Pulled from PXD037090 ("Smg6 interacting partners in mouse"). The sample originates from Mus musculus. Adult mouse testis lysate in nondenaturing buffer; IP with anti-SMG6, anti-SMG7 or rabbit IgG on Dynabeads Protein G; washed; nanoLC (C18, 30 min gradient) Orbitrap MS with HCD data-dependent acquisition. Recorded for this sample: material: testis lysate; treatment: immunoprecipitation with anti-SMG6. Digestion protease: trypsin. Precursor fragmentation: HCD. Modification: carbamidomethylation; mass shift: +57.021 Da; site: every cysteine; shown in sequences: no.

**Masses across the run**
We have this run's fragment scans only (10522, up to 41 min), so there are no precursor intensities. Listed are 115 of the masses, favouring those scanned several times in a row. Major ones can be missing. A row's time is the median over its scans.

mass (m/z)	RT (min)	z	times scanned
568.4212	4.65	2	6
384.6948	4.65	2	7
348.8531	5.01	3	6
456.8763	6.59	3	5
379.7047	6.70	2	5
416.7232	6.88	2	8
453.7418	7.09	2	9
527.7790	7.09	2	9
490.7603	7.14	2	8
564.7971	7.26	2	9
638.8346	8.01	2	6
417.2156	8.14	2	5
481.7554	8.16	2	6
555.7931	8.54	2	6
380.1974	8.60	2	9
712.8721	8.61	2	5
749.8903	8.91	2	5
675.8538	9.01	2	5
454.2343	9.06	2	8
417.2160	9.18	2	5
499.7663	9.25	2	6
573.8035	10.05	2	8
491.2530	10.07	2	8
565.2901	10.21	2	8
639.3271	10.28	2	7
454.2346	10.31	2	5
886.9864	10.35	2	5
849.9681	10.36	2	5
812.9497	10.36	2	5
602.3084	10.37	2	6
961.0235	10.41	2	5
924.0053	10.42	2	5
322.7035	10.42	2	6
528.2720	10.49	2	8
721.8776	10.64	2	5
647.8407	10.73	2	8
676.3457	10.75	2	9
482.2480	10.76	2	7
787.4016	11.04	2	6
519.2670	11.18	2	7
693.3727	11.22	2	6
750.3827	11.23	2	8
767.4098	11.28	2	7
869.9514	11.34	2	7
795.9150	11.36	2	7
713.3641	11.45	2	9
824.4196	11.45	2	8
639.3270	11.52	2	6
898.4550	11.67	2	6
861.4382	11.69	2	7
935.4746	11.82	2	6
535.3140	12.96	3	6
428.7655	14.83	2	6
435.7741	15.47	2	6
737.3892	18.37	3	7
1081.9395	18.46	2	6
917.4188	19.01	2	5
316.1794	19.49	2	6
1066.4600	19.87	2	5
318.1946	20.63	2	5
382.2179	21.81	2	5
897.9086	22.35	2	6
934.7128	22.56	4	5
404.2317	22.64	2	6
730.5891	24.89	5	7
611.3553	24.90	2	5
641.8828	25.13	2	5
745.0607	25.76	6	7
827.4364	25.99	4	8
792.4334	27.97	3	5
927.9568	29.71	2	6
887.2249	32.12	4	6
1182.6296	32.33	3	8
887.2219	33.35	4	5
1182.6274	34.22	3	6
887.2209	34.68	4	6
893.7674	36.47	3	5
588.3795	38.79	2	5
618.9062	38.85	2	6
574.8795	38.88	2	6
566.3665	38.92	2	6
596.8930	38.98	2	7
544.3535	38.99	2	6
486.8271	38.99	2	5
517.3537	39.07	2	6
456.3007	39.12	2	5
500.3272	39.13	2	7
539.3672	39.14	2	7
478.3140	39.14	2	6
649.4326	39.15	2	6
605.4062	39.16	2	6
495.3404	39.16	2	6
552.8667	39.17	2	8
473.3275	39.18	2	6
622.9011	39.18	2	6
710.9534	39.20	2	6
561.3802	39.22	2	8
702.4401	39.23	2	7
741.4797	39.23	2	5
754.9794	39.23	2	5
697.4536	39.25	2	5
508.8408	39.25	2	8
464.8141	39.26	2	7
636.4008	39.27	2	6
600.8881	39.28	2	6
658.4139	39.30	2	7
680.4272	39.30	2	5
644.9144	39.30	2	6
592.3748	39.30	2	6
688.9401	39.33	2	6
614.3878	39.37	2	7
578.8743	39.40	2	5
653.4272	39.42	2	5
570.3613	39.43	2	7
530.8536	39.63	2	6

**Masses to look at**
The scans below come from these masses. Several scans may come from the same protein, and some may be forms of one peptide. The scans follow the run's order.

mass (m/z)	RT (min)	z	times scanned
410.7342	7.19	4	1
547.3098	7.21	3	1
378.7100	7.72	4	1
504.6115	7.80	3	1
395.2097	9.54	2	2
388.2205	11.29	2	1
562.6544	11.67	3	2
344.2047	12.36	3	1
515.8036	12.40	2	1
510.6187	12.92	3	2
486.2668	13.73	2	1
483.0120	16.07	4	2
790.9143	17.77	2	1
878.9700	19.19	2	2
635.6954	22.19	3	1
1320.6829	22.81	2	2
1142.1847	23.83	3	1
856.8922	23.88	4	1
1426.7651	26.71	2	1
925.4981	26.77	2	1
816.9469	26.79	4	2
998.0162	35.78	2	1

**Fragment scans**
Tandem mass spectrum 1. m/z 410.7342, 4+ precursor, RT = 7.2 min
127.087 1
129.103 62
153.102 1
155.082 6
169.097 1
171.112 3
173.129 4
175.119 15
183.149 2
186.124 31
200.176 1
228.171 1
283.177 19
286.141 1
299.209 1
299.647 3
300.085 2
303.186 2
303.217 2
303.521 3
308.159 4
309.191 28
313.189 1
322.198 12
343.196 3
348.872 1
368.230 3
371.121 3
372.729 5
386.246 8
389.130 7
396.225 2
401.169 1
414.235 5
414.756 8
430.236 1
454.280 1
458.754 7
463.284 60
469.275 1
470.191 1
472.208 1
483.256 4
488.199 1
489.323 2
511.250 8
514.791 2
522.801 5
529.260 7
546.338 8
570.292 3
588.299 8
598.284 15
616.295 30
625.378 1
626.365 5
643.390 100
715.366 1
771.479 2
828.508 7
Best candidate: KVADDSVPGKPGSVKR
Estimated confidence: near certain, 99%
From: Telomerase-binding protein EST1A (Smg6, P61406)
Explained peaks: {"y1": 175.119, "y2": 303.217, "y5": 546.338, "y6": 643.390, "y6++": 322.198, "y7": 771.479, "y7++": 386.246, "y8": 828.508, "y8++": 414.756, "y9++": 463.284, "y9+++": 309.191, "b2": 228.171, "b3": 299.209, "b4": 414.235, "b5": 529.260, "b6": 616.295, "b7": 715.366, "y6-H2O": 625.378, "y6-NH3": 626.365, "y9-H2O++": 454.280, "b4-H2O": 396.225, "b5-H2O": 511.250, "b6-H2O": 598.284, "b6-H2O++": 299.647, "a2": 200.176, "a6": 588.299, "internal-PG-CO": 127.087, "internal-PG": 155.082, "internal-VA": 171.112, "internal-GK": 186.124, "internal-PGK": 283.177, "internal-VAD": 286.141, "internal-ADDS": 389.130, "internal-VADD": 401.169, "internal-PGSVK": 469.275}

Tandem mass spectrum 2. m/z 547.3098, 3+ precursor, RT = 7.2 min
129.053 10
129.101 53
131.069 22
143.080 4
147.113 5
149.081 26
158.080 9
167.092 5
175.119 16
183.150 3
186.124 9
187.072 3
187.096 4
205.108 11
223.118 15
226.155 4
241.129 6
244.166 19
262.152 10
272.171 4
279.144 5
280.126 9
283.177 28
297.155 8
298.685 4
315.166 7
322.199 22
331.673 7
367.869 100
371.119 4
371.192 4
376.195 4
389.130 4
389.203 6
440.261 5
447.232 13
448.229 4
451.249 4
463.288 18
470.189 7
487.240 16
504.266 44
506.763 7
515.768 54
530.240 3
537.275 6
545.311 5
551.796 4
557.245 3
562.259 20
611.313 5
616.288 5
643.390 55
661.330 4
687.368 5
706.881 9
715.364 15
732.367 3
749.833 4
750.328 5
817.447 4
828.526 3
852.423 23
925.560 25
The same neutral mass as scan 1, at another charge and at about the same time. Shared peaks include that scan's b7, y1, y6, y6++ and y9++.
Best candidate: KVADDSVPGKPGSVKR
Estimated confidence: very likely, 90%
From: Telomerase-binding protein EST1A (Smg6, P61406)
Explained peaks: {"y1": 175.119, "y6": 643.390, "y6++": 322.199, "y9": 925.560, "y9++": 463.288, "y14++": 706.881, "b7": 715.364, "b13-NH3++": 611.313, "a7": 687.368, "internal-PGK": 283.177, "internal-ADDS": 389.130}

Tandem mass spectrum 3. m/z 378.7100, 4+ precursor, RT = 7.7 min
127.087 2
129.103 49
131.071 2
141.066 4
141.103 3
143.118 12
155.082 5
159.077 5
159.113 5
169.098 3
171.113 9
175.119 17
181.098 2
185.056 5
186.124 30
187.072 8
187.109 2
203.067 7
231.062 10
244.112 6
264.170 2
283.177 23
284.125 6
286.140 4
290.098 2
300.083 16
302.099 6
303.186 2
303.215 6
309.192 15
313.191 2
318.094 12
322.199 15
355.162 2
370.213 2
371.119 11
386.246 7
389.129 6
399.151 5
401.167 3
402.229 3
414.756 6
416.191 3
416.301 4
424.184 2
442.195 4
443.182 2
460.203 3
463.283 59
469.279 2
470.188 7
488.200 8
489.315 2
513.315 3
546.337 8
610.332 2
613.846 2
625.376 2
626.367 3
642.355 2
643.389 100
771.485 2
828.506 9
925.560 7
Against scan 2, the neutral mass is about 128.10 Da lighter. The peaks in common include scan 2's y1, y6, y6++, y9 and y9++.
Best candidate: VADDSVPGKPGSVKR
Estimated confidence: near certain, 99%
From: Telomerase-binding protein EST1A (Smg6, P61406)
Explained peaks: {"y1": 175.119, "y2": 303.215, "y4": 489.315, "y5": 546.337, "y6": 643.389, "y6++": 322.199, "y7": 771.485, "y7++": 386.246, "y8": 828.506, "y8++": 414.756, "y9": 925.560, "y9++": 463.283, "y9+++": 309.192, "y12++": 613.846, "b2": 171.113, "b3": 286.140, "b4": 401.167, "b5": 488.200, "y6-H2O": 625.376, "y6-NH3": 626.367, "y6-H2O++": 313.191, "b5-H2O": 470.188, "a2": 143.118, "a5": 460.203, "internal-PG-CO": 127.087, "internal-PG": 155.082, "internal-AD-CO": 159.077, "internal-SV-CO": 159.113, "internal-SV-H2O": 169.098, "internal-DS-H2O": 185.056, "internal-GK": 186.124, "internal-AD": 187.072, "internal-SV": 187.109, "internal-DS": 203.067, "internal-DD": 231.062, "internal-PGK": 283.177, "internal-DDS-H2O": 300.083, "internal-ADD": 302.099, "internal-DDS": 318.094, "internal-ADDS": 389.129, "internal-PGSVK": 469.279}

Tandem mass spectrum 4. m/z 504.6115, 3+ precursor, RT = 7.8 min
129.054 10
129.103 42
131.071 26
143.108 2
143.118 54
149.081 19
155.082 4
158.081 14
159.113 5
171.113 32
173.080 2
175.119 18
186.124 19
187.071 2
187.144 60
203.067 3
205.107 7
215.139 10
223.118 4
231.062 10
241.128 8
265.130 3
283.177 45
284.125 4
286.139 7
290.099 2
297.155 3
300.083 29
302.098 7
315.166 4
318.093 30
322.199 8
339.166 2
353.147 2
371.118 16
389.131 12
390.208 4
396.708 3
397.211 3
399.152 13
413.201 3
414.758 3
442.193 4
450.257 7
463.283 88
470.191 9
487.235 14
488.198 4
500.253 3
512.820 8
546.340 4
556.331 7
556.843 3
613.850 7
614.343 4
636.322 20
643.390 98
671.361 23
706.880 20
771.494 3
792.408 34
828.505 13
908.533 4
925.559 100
Same neutral mass as scan 3, in a different charge state and at about the same time. The peaks in common include that scan's y6, y6++, y7, y8, y8++, y9, y9++ and y12++.
Best candidate: VADDSVPGKPGSVKR
Estimated confidence: near certain, 99%
From: Telomerase-binding protein EST1A (Smg6, P61406)
Explained peaks: {"y1": 175.119, "y5": 546.340, "y6": 643.390, "y6++": 322.199, "y7": 771.494, "y8": 828.505, "y8++": 414.758, "y9": 925.559, "y9++": 463.283, "y10++": 512.820, "y11++": 556.331, "y12++": 613.850, "y13++": 671.361, "y14++": 706.880, "b2": 171.113, "b3": 286.139, "b5": 488.198, "y9-NH3": 908.533, "b5-H2O": 470.191, "a2": 143.118, "internal-PG": 155.082, "internal-GK": 186.124, "internal-AD": 187.071, "internal-DS": 203.067, "internal-DD": 231.062, "internal-PGK": 283.177, "internal-DDS-H2O": 300.083, "internal-ADD": 302.098, "internal-DDS": 318.093, "internal-ADDS": 389.131}

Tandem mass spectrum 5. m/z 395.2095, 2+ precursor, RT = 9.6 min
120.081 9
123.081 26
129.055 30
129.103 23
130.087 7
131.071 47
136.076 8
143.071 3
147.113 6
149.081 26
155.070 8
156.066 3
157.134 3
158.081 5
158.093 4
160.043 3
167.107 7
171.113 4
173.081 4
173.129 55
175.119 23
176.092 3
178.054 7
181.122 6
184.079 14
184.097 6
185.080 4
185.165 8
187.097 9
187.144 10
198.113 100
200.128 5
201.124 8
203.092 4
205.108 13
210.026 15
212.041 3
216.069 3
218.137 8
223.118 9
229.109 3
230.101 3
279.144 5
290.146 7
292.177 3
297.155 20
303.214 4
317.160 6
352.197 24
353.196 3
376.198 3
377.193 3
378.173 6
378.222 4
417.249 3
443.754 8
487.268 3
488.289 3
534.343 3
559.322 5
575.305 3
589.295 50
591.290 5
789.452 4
Best candidate: TVGLEDR
Estimated confidence: very likely, 85%
From: Telomerase-binding protein EST1A (Smg6, P61406)
Explained peaks: {"y1": 175.119, "y2": 290.146, "y5": 589.295, "b2": 201.124, "y1-NH3": 158.093, "a2": 173.129}

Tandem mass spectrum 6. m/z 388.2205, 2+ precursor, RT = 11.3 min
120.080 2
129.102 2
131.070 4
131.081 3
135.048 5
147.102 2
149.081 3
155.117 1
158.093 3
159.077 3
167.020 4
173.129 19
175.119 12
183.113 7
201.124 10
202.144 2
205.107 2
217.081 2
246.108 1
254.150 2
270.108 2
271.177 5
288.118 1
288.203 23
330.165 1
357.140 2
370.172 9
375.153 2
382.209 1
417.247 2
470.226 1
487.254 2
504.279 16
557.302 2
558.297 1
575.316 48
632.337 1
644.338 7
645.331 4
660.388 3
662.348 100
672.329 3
Best candidate: ISASELR
Estimated confidence: near certain, 99%
From: Telomerase-binding protein EST1A (Smg6, P61406) (or a close relative)
Explained peaks: {"y1": 175.119, "y2": 288.203, "y3": 417.247, "y4": 504.279, "y5": 575.316, "y6": 662.348, "b2": 201.124, "y1-NH3": 158.093, "y2-NH3": 271.177, "y4-NH3": 487.254, "y5-H2O": 557.302, "y6-H2O": 644.338, "b2-H2O": 183.113, "b3-H2O": 254.150, "b5-H2O": 470.226, "a2": 173.129, "internal-SA-CO": 131.081, "internal-SA": 159.077, "internal-SE": 217.081, "internal-SAS": 246.108, "internal-ASE-H2O": 270.108, "internal-ASE": 288.118, "internal-SEL": 330.165, "internal-SASE": 375.153}

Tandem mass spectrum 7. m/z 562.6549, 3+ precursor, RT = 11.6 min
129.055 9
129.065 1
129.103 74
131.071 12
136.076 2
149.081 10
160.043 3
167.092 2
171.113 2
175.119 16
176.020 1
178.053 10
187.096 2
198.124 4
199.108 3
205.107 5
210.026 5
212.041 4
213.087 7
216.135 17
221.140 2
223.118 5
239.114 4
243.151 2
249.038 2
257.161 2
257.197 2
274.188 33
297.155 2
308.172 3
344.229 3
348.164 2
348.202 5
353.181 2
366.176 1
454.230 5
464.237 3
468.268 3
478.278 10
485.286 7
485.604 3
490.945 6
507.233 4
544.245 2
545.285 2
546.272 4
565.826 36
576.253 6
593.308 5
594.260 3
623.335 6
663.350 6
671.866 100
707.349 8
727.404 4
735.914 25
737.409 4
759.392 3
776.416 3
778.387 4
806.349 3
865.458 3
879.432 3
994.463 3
Best candidate: SKKPDLQIYQPGRR
Estimated confidence: near certain, 99%
From: Telomerase-binding protein EST1A (Smg6, P61406)
Explained peaks: {"y1": 175.119, "y4++": 243.151, "y6": 776.416, "y9++": 565.826, "y10++": 623.335, "y11++": 671.866, "y12++": 735.914, "y12+++": 490.945, "b2": 216.135, "b3": 344.229, "y4-NH3": 468.268, "y6-NH3": 759.392, "y11-NH3++": 663.350, "y12-NH3++": 727.404, "b2-H2O": 198.124, "b2-NH3": 199.108, "internal-PD": 213.087, "internal-KK": 257.197, "internal-PDLQ": 454.230, "imm. Y": 136.076}

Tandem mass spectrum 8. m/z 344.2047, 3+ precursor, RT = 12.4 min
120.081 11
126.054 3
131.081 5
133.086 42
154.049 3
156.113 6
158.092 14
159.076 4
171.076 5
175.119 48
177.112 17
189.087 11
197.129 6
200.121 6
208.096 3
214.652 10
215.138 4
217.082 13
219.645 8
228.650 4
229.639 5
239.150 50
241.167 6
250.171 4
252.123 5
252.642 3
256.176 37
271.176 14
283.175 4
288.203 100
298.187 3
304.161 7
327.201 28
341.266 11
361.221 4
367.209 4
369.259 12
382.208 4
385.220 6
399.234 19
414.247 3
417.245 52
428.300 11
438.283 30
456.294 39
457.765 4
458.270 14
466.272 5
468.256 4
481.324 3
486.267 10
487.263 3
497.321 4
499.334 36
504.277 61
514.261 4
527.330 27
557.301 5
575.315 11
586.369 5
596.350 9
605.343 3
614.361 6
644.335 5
Relative to scan 6, the neutral mass is about 255.17 Da heavier. Recurring here: scan 6's y1, y2, y3, y4 and y5. Shifted by that mass: scan 6's b2 to 456.294 (b4 here).
Best candidate: VRISASELR
Estimated confidence: near certain, 99%
From: Telomerase-binding protein EST1A (Smg6, P61406)
Explained peaks: {"y1": 175.119, "y2": 288.203, "y3": 417.245, "y4": 504.277, "y4++": 252.642, "y5": 575.315, "y8++": 466.272, "b2": 256.176, "b3": 369.259, "b4": 456.294, "b4++": 228.650, "b5": 527.330, "b6": 614.361, "y1-NH3": 158.092, "y2-NH3": 271.176, "y3-H2O": 399.234, "y3-H2O++": 200.121, "y4-H2O": 486.267, "y5-H2O": 557.301, "y6-H2O": 644.335, "b2-NH3": 239.150, "b2-NH3++": 120.081, "b4-H2O": 438.283, "b4-H2O++": 219.645, "b6-H2O": 596.350, "a3": 341.266, "a4": 428.300, "a5": 499.334, "a6": 586.369, "internal-SA-CO": 131.081, "internal-SA": 159.076, "internal-SE-CO": 189.087, "internal-SE": 217.082}

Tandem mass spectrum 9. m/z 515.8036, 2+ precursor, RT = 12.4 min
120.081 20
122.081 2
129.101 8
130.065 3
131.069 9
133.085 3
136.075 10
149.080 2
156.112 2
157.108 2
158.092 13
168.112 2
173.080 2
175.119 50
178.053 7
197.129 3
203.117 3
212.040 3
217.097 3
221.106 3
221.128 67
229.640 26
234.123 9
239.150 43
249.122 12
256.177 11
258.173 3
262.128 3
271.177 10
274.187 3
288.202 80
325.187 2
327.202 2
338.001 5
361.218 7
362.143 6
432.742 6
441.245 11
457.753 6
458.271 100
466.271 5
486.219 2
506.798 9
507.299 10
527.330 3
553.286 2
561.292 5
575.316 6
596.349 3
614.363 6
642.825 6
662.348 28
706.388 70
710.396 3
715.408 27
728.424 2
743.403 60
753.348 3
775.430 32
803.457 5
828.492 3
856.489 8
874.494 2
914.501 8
The same neutral mass as scan 8, at another charge and at about the same time. Shared peaks include scan 8's b2, b5, b6, y1, y2, y5 and y8++.
Best candidate: VRISASELR
Estimated confidence: near certain, 99%
From: Telomerase-binding protein EST1A (Smg6, P61406)
Explained peaks: {"y1": 175.119, "y2": 288.202, "y5": 575.316, "y6": 662.348, "y7": 775.430, "y8++": 466.271, "b2": 256.177, "b5": 527.330, "b6": 614.363, "b7": 743.403, "b8": 856.489, "y1-H2O": 157.108, "y1-NH3": 158.092, "y2-NH3": 271.177, "y8-NH3": 914.501, "y8-NH3++": 457.753, "b2-NH3": 239.150, "b6-H2O": 596.349, "a7": 715.408, "a8": 828.492, "parent-H2O++": 506.798, "parent-H2O++ 13C": 507.299}

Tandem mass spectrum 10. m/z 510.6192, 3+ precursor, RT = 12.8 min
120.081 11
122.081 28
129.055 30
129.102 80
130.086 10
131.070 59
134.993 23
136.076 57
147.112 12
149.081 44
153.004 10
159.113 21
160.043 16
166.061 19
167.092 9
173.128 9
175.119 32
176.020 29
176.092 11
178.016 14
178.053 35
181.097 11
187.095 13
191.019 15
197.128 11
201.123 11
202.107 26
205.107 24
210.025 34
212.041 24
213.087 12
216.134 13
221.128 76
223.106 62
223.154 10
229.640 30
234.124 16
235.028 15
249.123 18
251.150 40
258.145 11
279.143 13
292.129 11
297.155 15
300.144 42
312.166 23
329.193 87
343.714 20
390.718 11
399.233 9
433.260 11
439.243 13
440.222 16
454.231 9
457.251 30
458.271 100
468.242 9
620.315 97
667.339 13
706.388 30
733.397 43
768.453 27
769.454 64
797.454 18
Relative to scan 7, this peptide measures about 156.11 Da lighter. Shared peaks include scan 7's b2 and y1. Moved by the same mass: scan 7's y6 to 620.315 (y5 here).
Best candidate: SKKPDLQIYQPGR
Estimated confidence: near certain, 99%
From: Telomerase-binding protein EST1A (Smg6, P61406)
Explained peaks: {"y1": 175.119, "y3": 329.193, "y4": 457.251, "y5": 620.315, "y6": 733.397, "b2": 216.134, "b7": 797.454, "b7++": 399.233, "y3-NH3": 312.166, "y4-H2O": 439.243, "y4-NH3": 440.222, "b7-NH3++": 390.718, "a7": 769.454, "internal-PDLQ": 454.231, "imm. Y": 136.076}

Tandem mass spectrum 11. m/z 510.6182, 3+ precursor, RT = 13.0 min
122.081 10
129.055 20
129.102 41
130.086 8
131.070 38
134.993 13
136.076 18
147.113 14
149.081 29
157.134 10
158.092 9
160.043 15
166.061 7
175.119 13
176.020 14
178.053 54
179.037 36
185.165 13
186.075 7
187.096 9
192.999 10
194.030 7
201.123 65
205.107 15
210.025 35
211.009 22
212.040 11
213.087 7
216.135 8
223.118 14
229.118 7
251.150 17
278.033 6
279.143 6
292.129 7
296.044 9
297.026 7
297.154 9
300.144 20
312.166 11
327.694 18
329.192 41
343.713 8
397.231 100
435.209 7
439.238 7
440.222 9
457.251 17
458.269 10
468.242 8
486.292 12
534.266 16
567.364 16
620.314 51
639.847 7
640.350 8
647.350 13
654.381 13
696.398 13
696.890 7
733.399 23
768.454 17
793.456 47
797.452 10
Same precursor as scan 10 and at about the same time. Shared peaks include that scan's b2, b7, y1, y3, y4, y5 and y6.
Best candidate: SKKPDLQIYQPGR
Estimated confidence: near certain, 99%
From: Telomerase-binding protein EST1A (Smg6, P61406)
Explained peaks: {"y1": 175.119, "y3": 329.192, "y4": 457.251, "y5": 620.314, "y6": 733.399, "b2": 216.135, "b7": 797.452, "y1-NH3": 158.092, "y3-NH3": 312.166, "y4-H2O": 439.238, "y4-NH3": 440.222, "imm. Y": 136.076}

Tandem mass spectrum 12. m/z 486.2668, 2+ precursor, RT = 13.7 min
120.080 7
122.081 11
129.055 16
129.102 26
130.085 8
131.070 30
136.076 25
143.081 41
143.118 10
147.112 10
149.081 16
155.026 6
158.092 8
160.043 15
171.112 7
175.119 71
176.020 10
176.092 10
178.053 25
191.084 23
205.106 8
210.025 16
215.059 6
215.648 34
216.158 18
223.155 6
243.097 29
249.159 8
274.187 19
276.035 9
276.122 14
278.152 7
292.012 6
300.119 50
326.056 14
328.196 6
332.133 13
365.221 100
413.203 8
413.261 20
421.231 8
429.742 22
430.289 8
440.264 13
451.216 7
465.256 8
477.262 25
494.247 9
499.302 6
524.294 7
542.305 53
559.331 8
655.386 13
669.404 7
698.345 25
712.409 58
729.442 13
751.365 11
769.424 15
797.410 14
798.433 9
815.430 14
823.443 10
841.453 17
Best candidate: [Acetyl]-AEGLERVR
Estimated confidence: near certain, 99%
From: Telomerase-binding protein EST1A (Smg6, P61406)
Explained peaks: {"y1": 175.119, "y2": 274.187, "y3": 430.289, "y4": 559.331, "y6": 729.442, "y6++": 365.221, "y7++": 429.742, "b2": 243.097, "b3": 300.119, "b4": 413.203, "b6": 698.345, "b7": 797.410, "y1-NH3": 158.092, "y3-NH3": 413.261, "y4-NH3": 542.305, "y5-NH3": 655.386, "y5-NH3++": 328.196, "y6-NH3": 712.409, "y7-NH3": 841.453, "y7-NH3++": 421.231, "a7": 769.424, "parent-H2O++": 477.262, "internal-GL-CO": 143.118, "internal-GL": 171.112}

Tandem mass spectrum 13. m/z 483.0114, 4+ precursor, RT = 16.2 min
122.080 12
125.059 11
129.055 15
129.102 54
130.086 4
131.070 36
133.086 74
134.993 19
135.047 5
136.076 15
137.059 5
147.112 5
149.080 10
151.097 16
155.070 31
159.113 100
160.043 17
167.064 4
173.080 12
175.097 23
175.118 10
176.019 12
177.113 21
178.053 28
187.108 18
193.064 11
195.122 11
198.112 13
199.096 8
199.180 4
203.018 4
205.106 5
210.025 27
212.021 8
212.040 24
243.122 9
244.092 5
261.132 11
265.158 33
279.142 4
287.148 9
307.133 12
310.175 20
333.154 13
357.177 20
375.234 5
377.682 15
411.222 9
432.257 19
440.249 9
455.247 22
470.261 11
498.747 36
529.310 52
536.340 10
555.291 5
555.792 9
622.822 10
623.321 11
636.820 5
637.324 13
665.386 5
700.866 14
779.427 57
Best candidate: DNRRPDLEIYKPGLSR
Estimated confidence: near certain, 99%
From: Telomerase-binding protein EST1A (Smg6, P61406)
Explained peaks: {"y1": 175.118, "y3": 375.234, "y4": 432.257, "y5": 529.310, "y5++": 265.158, "b6++": 377.682, "b8++": 498.747, "b9++": 555.291, "b10++": 636.820, "b11++": 700.866, "imm. Y": 136.076}

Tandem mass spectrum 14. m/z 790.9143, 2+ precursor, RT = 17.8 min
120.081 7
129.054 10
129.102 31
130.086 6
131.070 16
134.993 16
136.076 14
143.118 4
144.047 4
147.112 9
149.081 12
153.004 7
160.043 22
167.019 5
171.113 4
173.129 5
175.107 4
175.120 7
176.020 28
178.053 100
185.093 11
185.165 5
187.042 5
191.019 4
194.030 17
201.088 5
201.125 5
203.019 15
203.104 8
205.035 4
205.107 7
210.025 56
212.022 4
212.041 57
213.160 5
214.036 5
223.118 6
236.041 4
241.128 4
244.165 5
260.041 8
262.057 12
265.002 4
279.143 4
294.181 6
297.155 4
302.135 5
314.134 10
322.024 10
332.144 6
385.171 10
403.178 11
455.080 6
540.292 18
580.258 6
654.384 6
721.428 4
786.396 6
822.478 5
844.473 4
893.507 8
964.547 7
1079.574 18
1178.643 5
Best candidate: TTEAVDAATAEKVFK
Estimated confidence: near certain, 99%
From: Immunoglobulin G-binding protein G (spg, P06654, Streptococcus sp.), a common contaminant
Explained peaks: {"y1": 147.112, "y2": 294.181, "y6": 721.428, "y7": 822.478, "y8": 893.507, "y9": 964.547, "y10": 1079.574, "y10++": 540.292, "y11": 1178.643, "b2": 203.104, "b3": 332.144, "b4": 403.178, "y1-H2O": 129.102, "y1-NH3": 130.086, "b2-H2O": 185.093, "b3-H2O": 314.134, "b4-H2O": 385.171, "a2": 175.107, "internal-TEA": 302.135, "imm. F": 120.081}

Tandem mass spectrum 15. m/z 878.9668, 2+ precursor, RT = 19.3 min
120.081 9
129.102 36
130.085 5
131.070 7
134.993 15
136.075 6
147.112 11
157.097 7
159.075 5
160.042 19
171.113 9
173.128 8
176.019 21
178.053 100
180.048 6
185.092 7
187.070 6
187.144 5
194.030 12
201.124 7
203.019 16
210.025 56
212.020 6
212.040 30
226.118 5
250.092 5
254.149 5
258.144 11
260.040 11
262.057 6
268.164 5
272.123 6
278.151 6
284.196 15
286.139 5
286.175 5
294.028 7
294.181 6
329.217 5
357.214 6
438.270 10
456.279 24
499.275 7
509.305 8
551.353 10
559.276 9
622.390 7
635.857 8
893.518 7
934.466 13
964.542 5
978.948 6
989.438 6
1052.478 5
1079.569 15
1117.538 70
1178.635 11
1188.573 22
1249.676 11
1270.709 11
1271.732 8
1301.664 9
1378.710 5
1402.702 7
Best candidate: GILATLAPQAGSRENMK
Estimated confidence: very likely, 90%
From: Telomerase-binding protein EST1A (Smg6, P61406)
Explained peaks: {"y1": 147.112, "y2": 278.151, "y10": 1117.538, "y10++": 559.276, "y11": 1188.573, "y12": 1301.664, "y13": 1402.702, "b2": 171.113, "b3": 284.196, "b5": 456.279, "y1-H2O": 129.102, "y1-NH3": 130.085, "b5-H2O": 438.270, "b6-H2O": 551.353, "b7-H2O": 622.390, "internal-LAT-H2O": 268.164, "internal-LAT": 286.175, "internal-ATLA": 357.214}

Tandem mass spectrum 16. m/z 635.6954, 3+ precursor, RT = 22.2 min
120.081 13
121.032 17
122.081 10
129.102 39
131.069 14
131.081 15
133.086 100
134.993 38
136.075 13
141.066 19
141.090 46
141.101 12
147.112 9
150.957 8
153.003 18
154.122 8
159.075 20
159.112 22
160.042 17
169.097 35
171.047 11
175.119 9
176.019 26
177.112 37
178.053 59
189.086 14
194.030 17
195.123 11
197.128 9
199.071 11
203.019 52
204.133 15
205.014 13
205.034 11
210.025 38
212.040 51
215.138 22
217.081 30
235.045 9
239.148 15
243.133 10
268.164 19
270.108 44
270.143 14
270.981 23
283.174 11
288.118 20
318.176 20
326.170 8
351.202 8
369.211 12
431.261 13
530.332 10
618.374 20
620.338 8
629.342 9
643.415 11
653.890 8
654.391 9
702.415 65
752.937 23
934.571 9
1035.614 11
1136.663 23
Best candidate: ASELTPAVTTYKLVINGK
Estimated confidence: near certain, 99%
From: Immunoglobulin G-binding protein G (spg, P06654, Streptococcus sp.), a common contaminant
Explained peaks: {"y1": 147.112, "y2": 204.133, "y3": 318.176, "y4": 431.261, "y5": 530.332, "y6": 643.415, "y8": 934.571, "y9": 1035.614, "y10": 1136.663, "y11++": 618.374, "y12++": 653.890, "y13++": 702.415, "y14++": 752.937, "b2": 159.075, "b3": 288.118, "y1-H2O": 129.102, "b2-H2O": 141.066, "b3-H2O": 270.108, "a2": 131.081, "internal-PAV": 268.164, "internal-TPA": 270.143, "internal-TPAV": 369.211, "imm. Y": 136.075, "y12++ 13C": 654.391}

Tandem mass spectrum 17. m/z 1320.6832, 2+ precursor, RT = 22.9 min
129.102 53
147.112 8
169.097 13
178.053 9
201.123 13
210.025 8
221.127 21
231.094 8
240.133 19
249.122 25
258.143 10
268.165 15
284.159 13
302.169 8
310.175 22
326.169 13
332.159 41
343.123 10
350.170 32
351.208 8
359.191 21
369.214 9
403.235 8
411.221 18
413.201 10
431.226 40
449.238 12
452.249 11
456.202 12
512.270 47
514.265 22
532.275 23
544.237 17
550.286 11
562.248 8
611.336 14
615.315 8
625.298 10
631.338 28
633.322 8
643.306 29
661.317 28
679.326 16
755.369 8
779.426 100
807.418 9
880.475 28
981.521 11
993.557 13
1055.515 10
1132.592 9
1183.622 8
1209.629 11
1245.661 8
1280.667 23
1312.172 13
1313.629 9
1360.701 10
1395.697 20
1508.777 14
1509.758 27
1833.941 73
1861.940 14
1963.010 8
Best candidate: TFTVTEKPEVIDASELTPAVTTYK
Estimated confidence: near certain, 99%
From: Immunoglobulin G-binding protein G (spg, P06654, Streptococcus sp.), a common contaminant
Explained peaks: {"y1": 147.112, "y2": 310.175, "y3": 411.221, "y4": 512.270, "y5": 611.336, "y7": 779.426, "y8": 880.475, "y9": 993.557, "y11": 1209.629, "y12": 1280.667, "y13": 1395.697, "y14": 1508.777, "y17": 1833.941, "y18++": 981.521, "b2": 249.122, "b3": 350.170, "b4": 449.238, "b5": 550.286, "b6": 679.326, "b7": 807.418, "b10": 1132.592, "b11": 1245.661, "b12": 1360.701, "b17": 1861.940, "y1-H2O": 129.102, "b3-H2O": 332.159, "b4-H2O": 431.226, "b5-H2O": 532.275, "b6-H2O": 661.317, "a2": 221.127, "parent-NH3++": 1312.172, "internal-PA": 169.097, "internal-TV": 201.123, "internal-TE": 231.094, "internal-EK-H2O": 240.133, "internal-EK": 258.143, "internal-PAV": 268.165, "internal-TVT-H2O": 284.159, "internal-TVT": 302.169, "internal-PEV": 326.169, "internal-TEK": 359.191, "internal-TPAV": 369.214, "internal-PAVTTY": 633.322}

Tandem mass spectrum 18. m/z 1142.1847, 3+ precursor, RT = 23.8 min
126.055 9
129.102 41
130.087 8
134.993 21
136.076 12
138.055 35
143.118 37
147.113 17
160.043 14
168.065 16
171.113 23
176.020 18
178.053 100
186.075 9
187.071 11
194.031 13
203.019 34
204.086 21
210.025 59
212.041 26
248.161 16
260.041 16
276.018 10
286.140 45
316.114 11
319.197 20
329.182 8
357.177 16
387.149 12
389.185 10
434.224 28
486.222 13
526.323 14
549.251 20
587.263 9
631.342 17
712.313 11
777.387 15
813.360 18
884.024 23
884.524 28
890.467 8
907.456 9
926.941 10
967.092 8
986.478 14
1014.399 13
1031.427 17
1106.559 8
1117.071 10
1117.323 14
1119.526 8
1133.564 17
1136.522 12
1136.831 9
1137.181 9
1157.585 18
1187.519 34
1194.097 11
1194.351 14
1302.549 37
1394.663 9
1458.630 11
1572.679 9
Best candidate: AVDAETAEKAFKQYANDNGVDGVW[Dioxidation]TYDDATK
Estimated confidence: very likely, 90%
From: Immunoglobulin G-binding protein G (spg, P06654, Streptococcus sp.), a common contaminant
Explained peaks: {"y1": 147.113, "y2": 248.161, "y3": 319.197, "y4": 434.224, "y5": 549.251, "y6": 712.313, "y7": 813.360, "y8": 1031.427, "y10": 1187.519, "y11": 1302.549, "y13": 1458.630, "y14": 1572.679, "b2": 171.113, "b3": 286.140, "b4": 357.177, "b5": 486.222, "b6": 587.263, "b10": 986.478, "b17++": 926.941, "b21++": 1119.526, "y1-H2O": 129.102, "y1-NH3": 130.087, "y8-NH3": 1014.399, "a2": 143.118, "a4": 329.182, "parent-NH3+++": 1136.522, "internal-DAE": 316.114, "imm. Y": 136.076}

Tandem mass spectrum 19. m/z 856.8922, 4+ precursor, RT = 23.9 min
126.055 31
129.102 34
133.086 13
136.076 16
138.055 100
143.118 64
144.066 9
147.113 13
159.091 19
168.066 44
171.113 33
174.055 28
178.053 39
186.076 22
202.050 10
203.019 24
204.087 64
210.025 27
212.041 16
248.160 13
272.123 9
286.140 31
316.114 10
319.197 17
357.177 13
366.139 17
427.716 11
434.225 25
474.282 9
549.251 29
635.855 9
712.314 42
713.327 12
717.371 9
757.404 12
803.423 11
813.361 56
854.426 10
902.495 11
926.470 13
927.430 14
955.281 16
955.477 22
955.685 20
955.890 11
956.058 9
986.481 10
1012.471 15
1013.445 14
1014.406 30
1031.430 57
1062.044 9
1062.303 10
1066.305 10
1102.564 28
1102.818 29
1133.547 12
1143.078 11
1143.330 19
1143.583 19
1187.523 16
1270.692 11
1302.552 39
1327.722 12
The same neutral mass as scan 18, in a different charge state and at about the same time. Shared peaks include scan 18's y3, y4, y5, y6, y7, y8, y10 and y11.
Best candidate: AVDAETAEKAFKQYANDNGVDGVW[Dioxidation]TYDDATK
Estimated confidence: very likely, 90%
From: Immunoglobulin G-binding protein G (spg, P06654, Streptococcus sp.), a common contaminant
Explained peaks: {"y1": 147.113, "y2": 248.160, "y3": 319.197, "y4": 434.225, "y5": 549.251, "y6": 712.314, "y7": 813.361, "y8": 1031.430, "y10": 1187.523, "y11": 1302.552, "b2": 171.113, "b3": 286.140, "b4": 357.177, "b10": 986.481, "b11": 1133.547, "b19++": 1012.471, "y1-H2O": 129.102, "y8-NH3": 1014.406, "a2": 143.118, "internal-GVD": 272.123, "internal-DAE": 316.114, "imm. Y": 136.076, "imm. W": 159.091}

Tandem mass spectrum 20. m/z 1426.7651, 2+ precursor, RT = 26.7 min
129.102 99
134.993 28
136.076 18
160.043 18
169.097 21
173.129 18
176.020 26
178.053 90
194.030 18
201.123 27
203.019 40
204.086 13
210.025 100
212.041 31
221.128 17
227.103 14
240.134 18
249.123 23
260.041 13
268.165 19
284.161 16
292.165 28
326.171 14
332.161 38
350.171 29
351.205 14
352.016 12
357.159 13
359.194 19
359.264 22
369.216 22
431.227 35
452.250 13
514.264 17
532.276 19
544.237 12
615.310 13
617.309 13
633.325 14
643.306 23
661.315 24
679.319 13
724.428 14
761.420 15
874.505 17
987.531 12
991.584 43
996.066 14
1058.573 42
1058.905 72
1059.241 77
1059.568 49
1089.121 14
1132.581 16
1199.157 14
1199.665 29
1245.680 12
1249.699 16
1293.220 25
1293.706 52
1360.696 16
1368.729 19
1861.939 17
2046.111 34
Relative to scan 17, this peptide measures about 212.16 Da heavier. Shared peaks include that scan's b2, b3, b6, b10, b11, b12 and b17. Shifted by that mass: that scan's y4 to 724.428 (y6 here), y7 to 991.584 (y9 here), y17 to 2046.111 (y19 here).
Best candidate: TFTVTEKPEVIDASELTPAVTTYKLV
Estimated confidence: very likely, 90%
From: Immunoglobulin G-binding protein G (spg, P06654, Streptococcus sp.), a common contaminant
Explained peaks: {"y3": 359.264, "y6": 724.428, "y9": 991.584, "y19": 2046.111, "b2": 249.123, "b3": 350.171, "b6": 679.319, "b10": 1132.581, "b11": 1245.680, "b12": 1360.696, "b17": 1861.939, "y24-H2O++": 1293.706, "b3-H2O": 332.161, "b4-H2O": 431.227, "b5-H2O": 532.276, "b6-H2O": 661.315, "a2": 221.128, "internal-PAV": 268.165, "internal-PEV": 326.171, "internal-TEK": 359.194, "internal-TPAV": 369.216, "internal-PAVTTY": 633.325, "imm. Y": 136.076}

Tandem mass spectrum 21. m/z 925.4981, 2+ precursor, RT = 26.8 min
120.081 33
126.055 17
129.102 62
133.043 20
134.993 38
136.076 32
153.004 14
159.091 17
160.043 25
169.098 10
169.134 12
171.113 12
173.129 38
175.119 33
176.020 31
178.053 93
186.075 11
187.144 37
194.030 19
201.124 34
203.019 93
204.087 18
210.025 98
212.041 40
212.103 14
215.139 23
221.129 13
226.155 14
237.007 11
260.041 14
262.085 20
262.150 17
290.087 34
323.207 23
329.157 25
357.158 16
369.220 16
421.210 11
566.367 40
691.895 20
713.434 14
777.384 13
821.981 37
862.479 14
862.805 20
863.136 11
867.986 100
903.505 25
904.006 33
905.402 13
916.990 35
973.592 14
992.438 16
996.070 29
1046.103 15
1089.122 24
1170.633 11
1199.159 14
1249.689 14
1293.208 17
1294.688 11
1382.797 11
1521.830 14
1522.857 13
Best candidate: not identified

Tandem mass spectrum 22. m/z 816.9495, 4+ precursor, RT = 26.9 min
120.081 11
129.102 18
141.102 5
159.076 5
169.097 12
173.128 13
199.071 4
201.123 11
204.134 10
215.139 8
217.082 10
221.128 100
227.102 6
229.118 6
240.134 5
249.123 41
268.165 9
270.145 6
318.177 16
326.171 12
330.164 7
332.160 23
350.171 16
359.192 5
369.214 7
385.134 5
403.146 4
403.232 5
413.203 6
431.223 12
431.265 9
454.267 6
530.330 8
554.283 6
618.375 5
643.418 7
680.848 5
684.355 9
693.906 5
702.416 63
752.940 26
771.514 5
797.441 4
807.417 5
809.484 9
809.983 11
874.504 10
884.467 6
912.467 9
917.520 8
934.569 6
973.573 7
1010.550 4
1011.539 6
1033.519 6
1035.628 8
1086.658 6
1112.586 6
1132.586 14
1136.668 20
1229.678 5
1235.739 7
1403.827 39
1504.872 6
Relative to scan 20, this peptide measures about 412.25 Da heavier. Recurring here: scan 20's b2, b3 and b10. Moved by the same mass: scan 20's y3 to 771.514 (y7 here), y6 to 1136.668 (y10 here), y9 to 1403.827 (y13 here).
Best candidate: TFTVTEKPEVIDASELTPAVTTYKLVINGK
Estimated confidence: near certain, 99%
From: Immunoglobulin G-binding protein G (spg, P06654, Streptococcus sp.), a common contaminant
Explained peaks: {"y2": 204.134, "y3": 318.177, "y4": 431.265, "y5": 530.330, "y6": 643.418, "y7": 771.514, "y8": 934.569, "y9": 1035.628, "y10": 1136.668, "y11": 1235.739, "y11++": 618.375, "y13": 1403.827, "y13++": 702.416, "y14": 1504.872, "y14++": 752.940, "y15++": 809.484, "y17++": 917.520, "y19++": 1010.550, "y23++": 1229.678, "b2": 249.123, "b3": 350.171, "b7": 807.417, "b9": 1033.519, "b10": 1132.586, "b12++": 680.848, "y1-H2O": 129.102, "y13-NH3++": 693.906, "b3-H2O": 332.160, "a2": 221.128, "internal-PA-CO": 141.102, "internal-AS": 159.076, "internal-PA": 169.097, "internal-TV-CO": 173.128, "internal-SE-H2O": 199.071, "internal-TV": 201.123, "internal-LT": 215.139, "internal-SE": 217.082, "internal-PE": 227.102, "internal-EV": 229.118, "internal-PAV": 268.165, "internal-TPA": 270.145, "internal-PEV": 326.171, "internal-VTE": 330.164, "internal-TEK": 359.192, "internal-TPAV": 369.214, "internal-DASE": 403.146, "internal-KPEV": 454.267, "internal-PEVID": 554.283, "imm. F": 120.081, "y15++ 13C": 809.983}

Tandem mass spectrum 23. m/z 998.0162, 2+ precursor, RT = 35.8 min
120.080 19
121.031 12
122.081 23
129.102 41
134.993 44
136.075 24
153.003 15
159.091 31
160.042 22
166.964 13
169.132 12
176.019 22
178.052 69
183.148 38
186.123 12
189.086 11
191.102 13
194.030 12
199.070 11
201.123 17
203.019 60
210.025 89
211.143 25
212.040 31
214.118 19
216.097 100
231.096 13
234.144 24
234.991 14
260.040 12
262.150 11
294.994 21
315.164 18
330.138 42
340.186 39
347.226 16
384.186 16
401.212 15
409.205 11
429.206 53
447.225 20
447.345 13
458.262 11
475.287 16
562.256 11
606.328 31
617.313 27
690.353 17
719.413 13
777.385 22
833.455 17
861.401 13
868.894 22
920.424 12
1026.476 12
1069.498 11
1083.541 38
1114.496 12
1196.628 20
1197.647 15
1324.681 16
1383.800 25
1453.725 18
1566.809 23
Best candidate: NTNVLEQLSYNIMQLSK
Estimated confidence: near certain, 99%
From: a variant or close relative of Tudor domain-containing protein 6 (Tdrd6, P61407)
Explained peaks: {"y2": 234.144, "y3": 347.226, "y4": 475.287, "y5": 606.328, "y6": 719.413, "y7": 833.455, "y9": 1083.541, "y10": 1196.628, "y11": 1324.681, "y12": 1453.725, "y13": 1566.809, "b2": 216.097, "b3": 330.138, "b4": 429.206, "y1-H2O": 129.102, "y4-NH3": 458.262, "b2-NH3": 199.070, "a4": 401.212, "internal-TNV": 315.164, "imm. Y": 136.075}

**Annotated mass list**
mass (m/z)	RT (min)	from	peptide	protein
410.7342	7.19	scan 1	KVADDSVPGKPGSVKR	Smg6
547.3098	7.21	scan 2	KVADDSVPGKPGSVKR	Smg6
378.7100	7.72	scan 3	VADDSVPGKPGSVKR	Smg6
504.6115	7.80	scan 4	VADDSVPGKPGSVKR	Smg6
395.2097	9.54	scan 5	TVGLEDR	Smg6
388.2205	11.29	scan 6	ISASELR	Smg6 (or a close relative)
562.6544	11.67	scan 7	SKKPDLQIYQPGRR	Smg6
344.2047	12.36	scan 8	VRISASELR	Smg6
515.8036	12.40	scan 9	VRISASELR	Smg6
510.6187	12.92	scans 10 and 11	SKKPDLQIYQPGR	Smg6
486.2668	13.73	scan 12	[Acetyl]-AEGLERVR	Smg6
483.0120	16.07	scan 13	DNRRPDLEIYKPGLSR	Smg6
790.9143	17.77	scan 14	TTEAVDAATAEKVFK	spg of Streptococcus sp., a contaminant
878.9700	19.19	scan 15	GILATLAPQAGSRENMK	Smg6
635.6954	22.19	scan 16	ASELTPAVTTYKLVINGK	spg of Streptococcus sp., a contaminant
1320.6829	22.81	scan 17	TFTVTEKPEVIDASELTPAVTTYK	spg of Streptococcus sp., a contaminant
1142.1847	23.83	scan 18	AVDAETAEKAFKQYANDNGVDGVW[Dioxidation]TYDDATK	spg of Streptococcus sp., a contaminant
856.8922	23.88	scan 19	AVDAETAEKAFKQYANDNGVDGVW[Dioxidation]TYDDATK	spg of Streptococcus sp., a contaminant
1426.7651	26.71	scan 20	TFTVTEKPEVIDASELTPAVTTYKLV	spg of Streptococcus sp., a contaminant
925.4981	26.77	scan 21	unknown	-
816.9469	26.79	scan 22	TFTVTEKPEVIDASELTPAVTTYKLVINGK	spg of Streptococcus sp., a contaminant
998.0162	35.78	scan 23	NTNVLEQLSYNIMQLSK	a variant or close relative of Tdrd6

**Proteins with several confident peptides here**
- Scans 1, 2, 3, 4, 5, 6, 7, 8, 9, 10, 11, 12, 13 and 15: 10 peptides of Telomerase-binding protein EST1A (Smg6, P61406). These scans cover residues 2-33, 43-58, 123-129, 137-150 and 227-242 of its 1418 residues. 1 of the peptides could also come from a close relative.
- Scans 14, 16, 17, 18, 19, 20 and 22: 6 peptides of Immunoglobulin G-binding protein G (spg, P06654, Streptococcus sp.), a common contaminant. These scans cover residues 243-257, 277-306 and 316-346 of its 448 residues.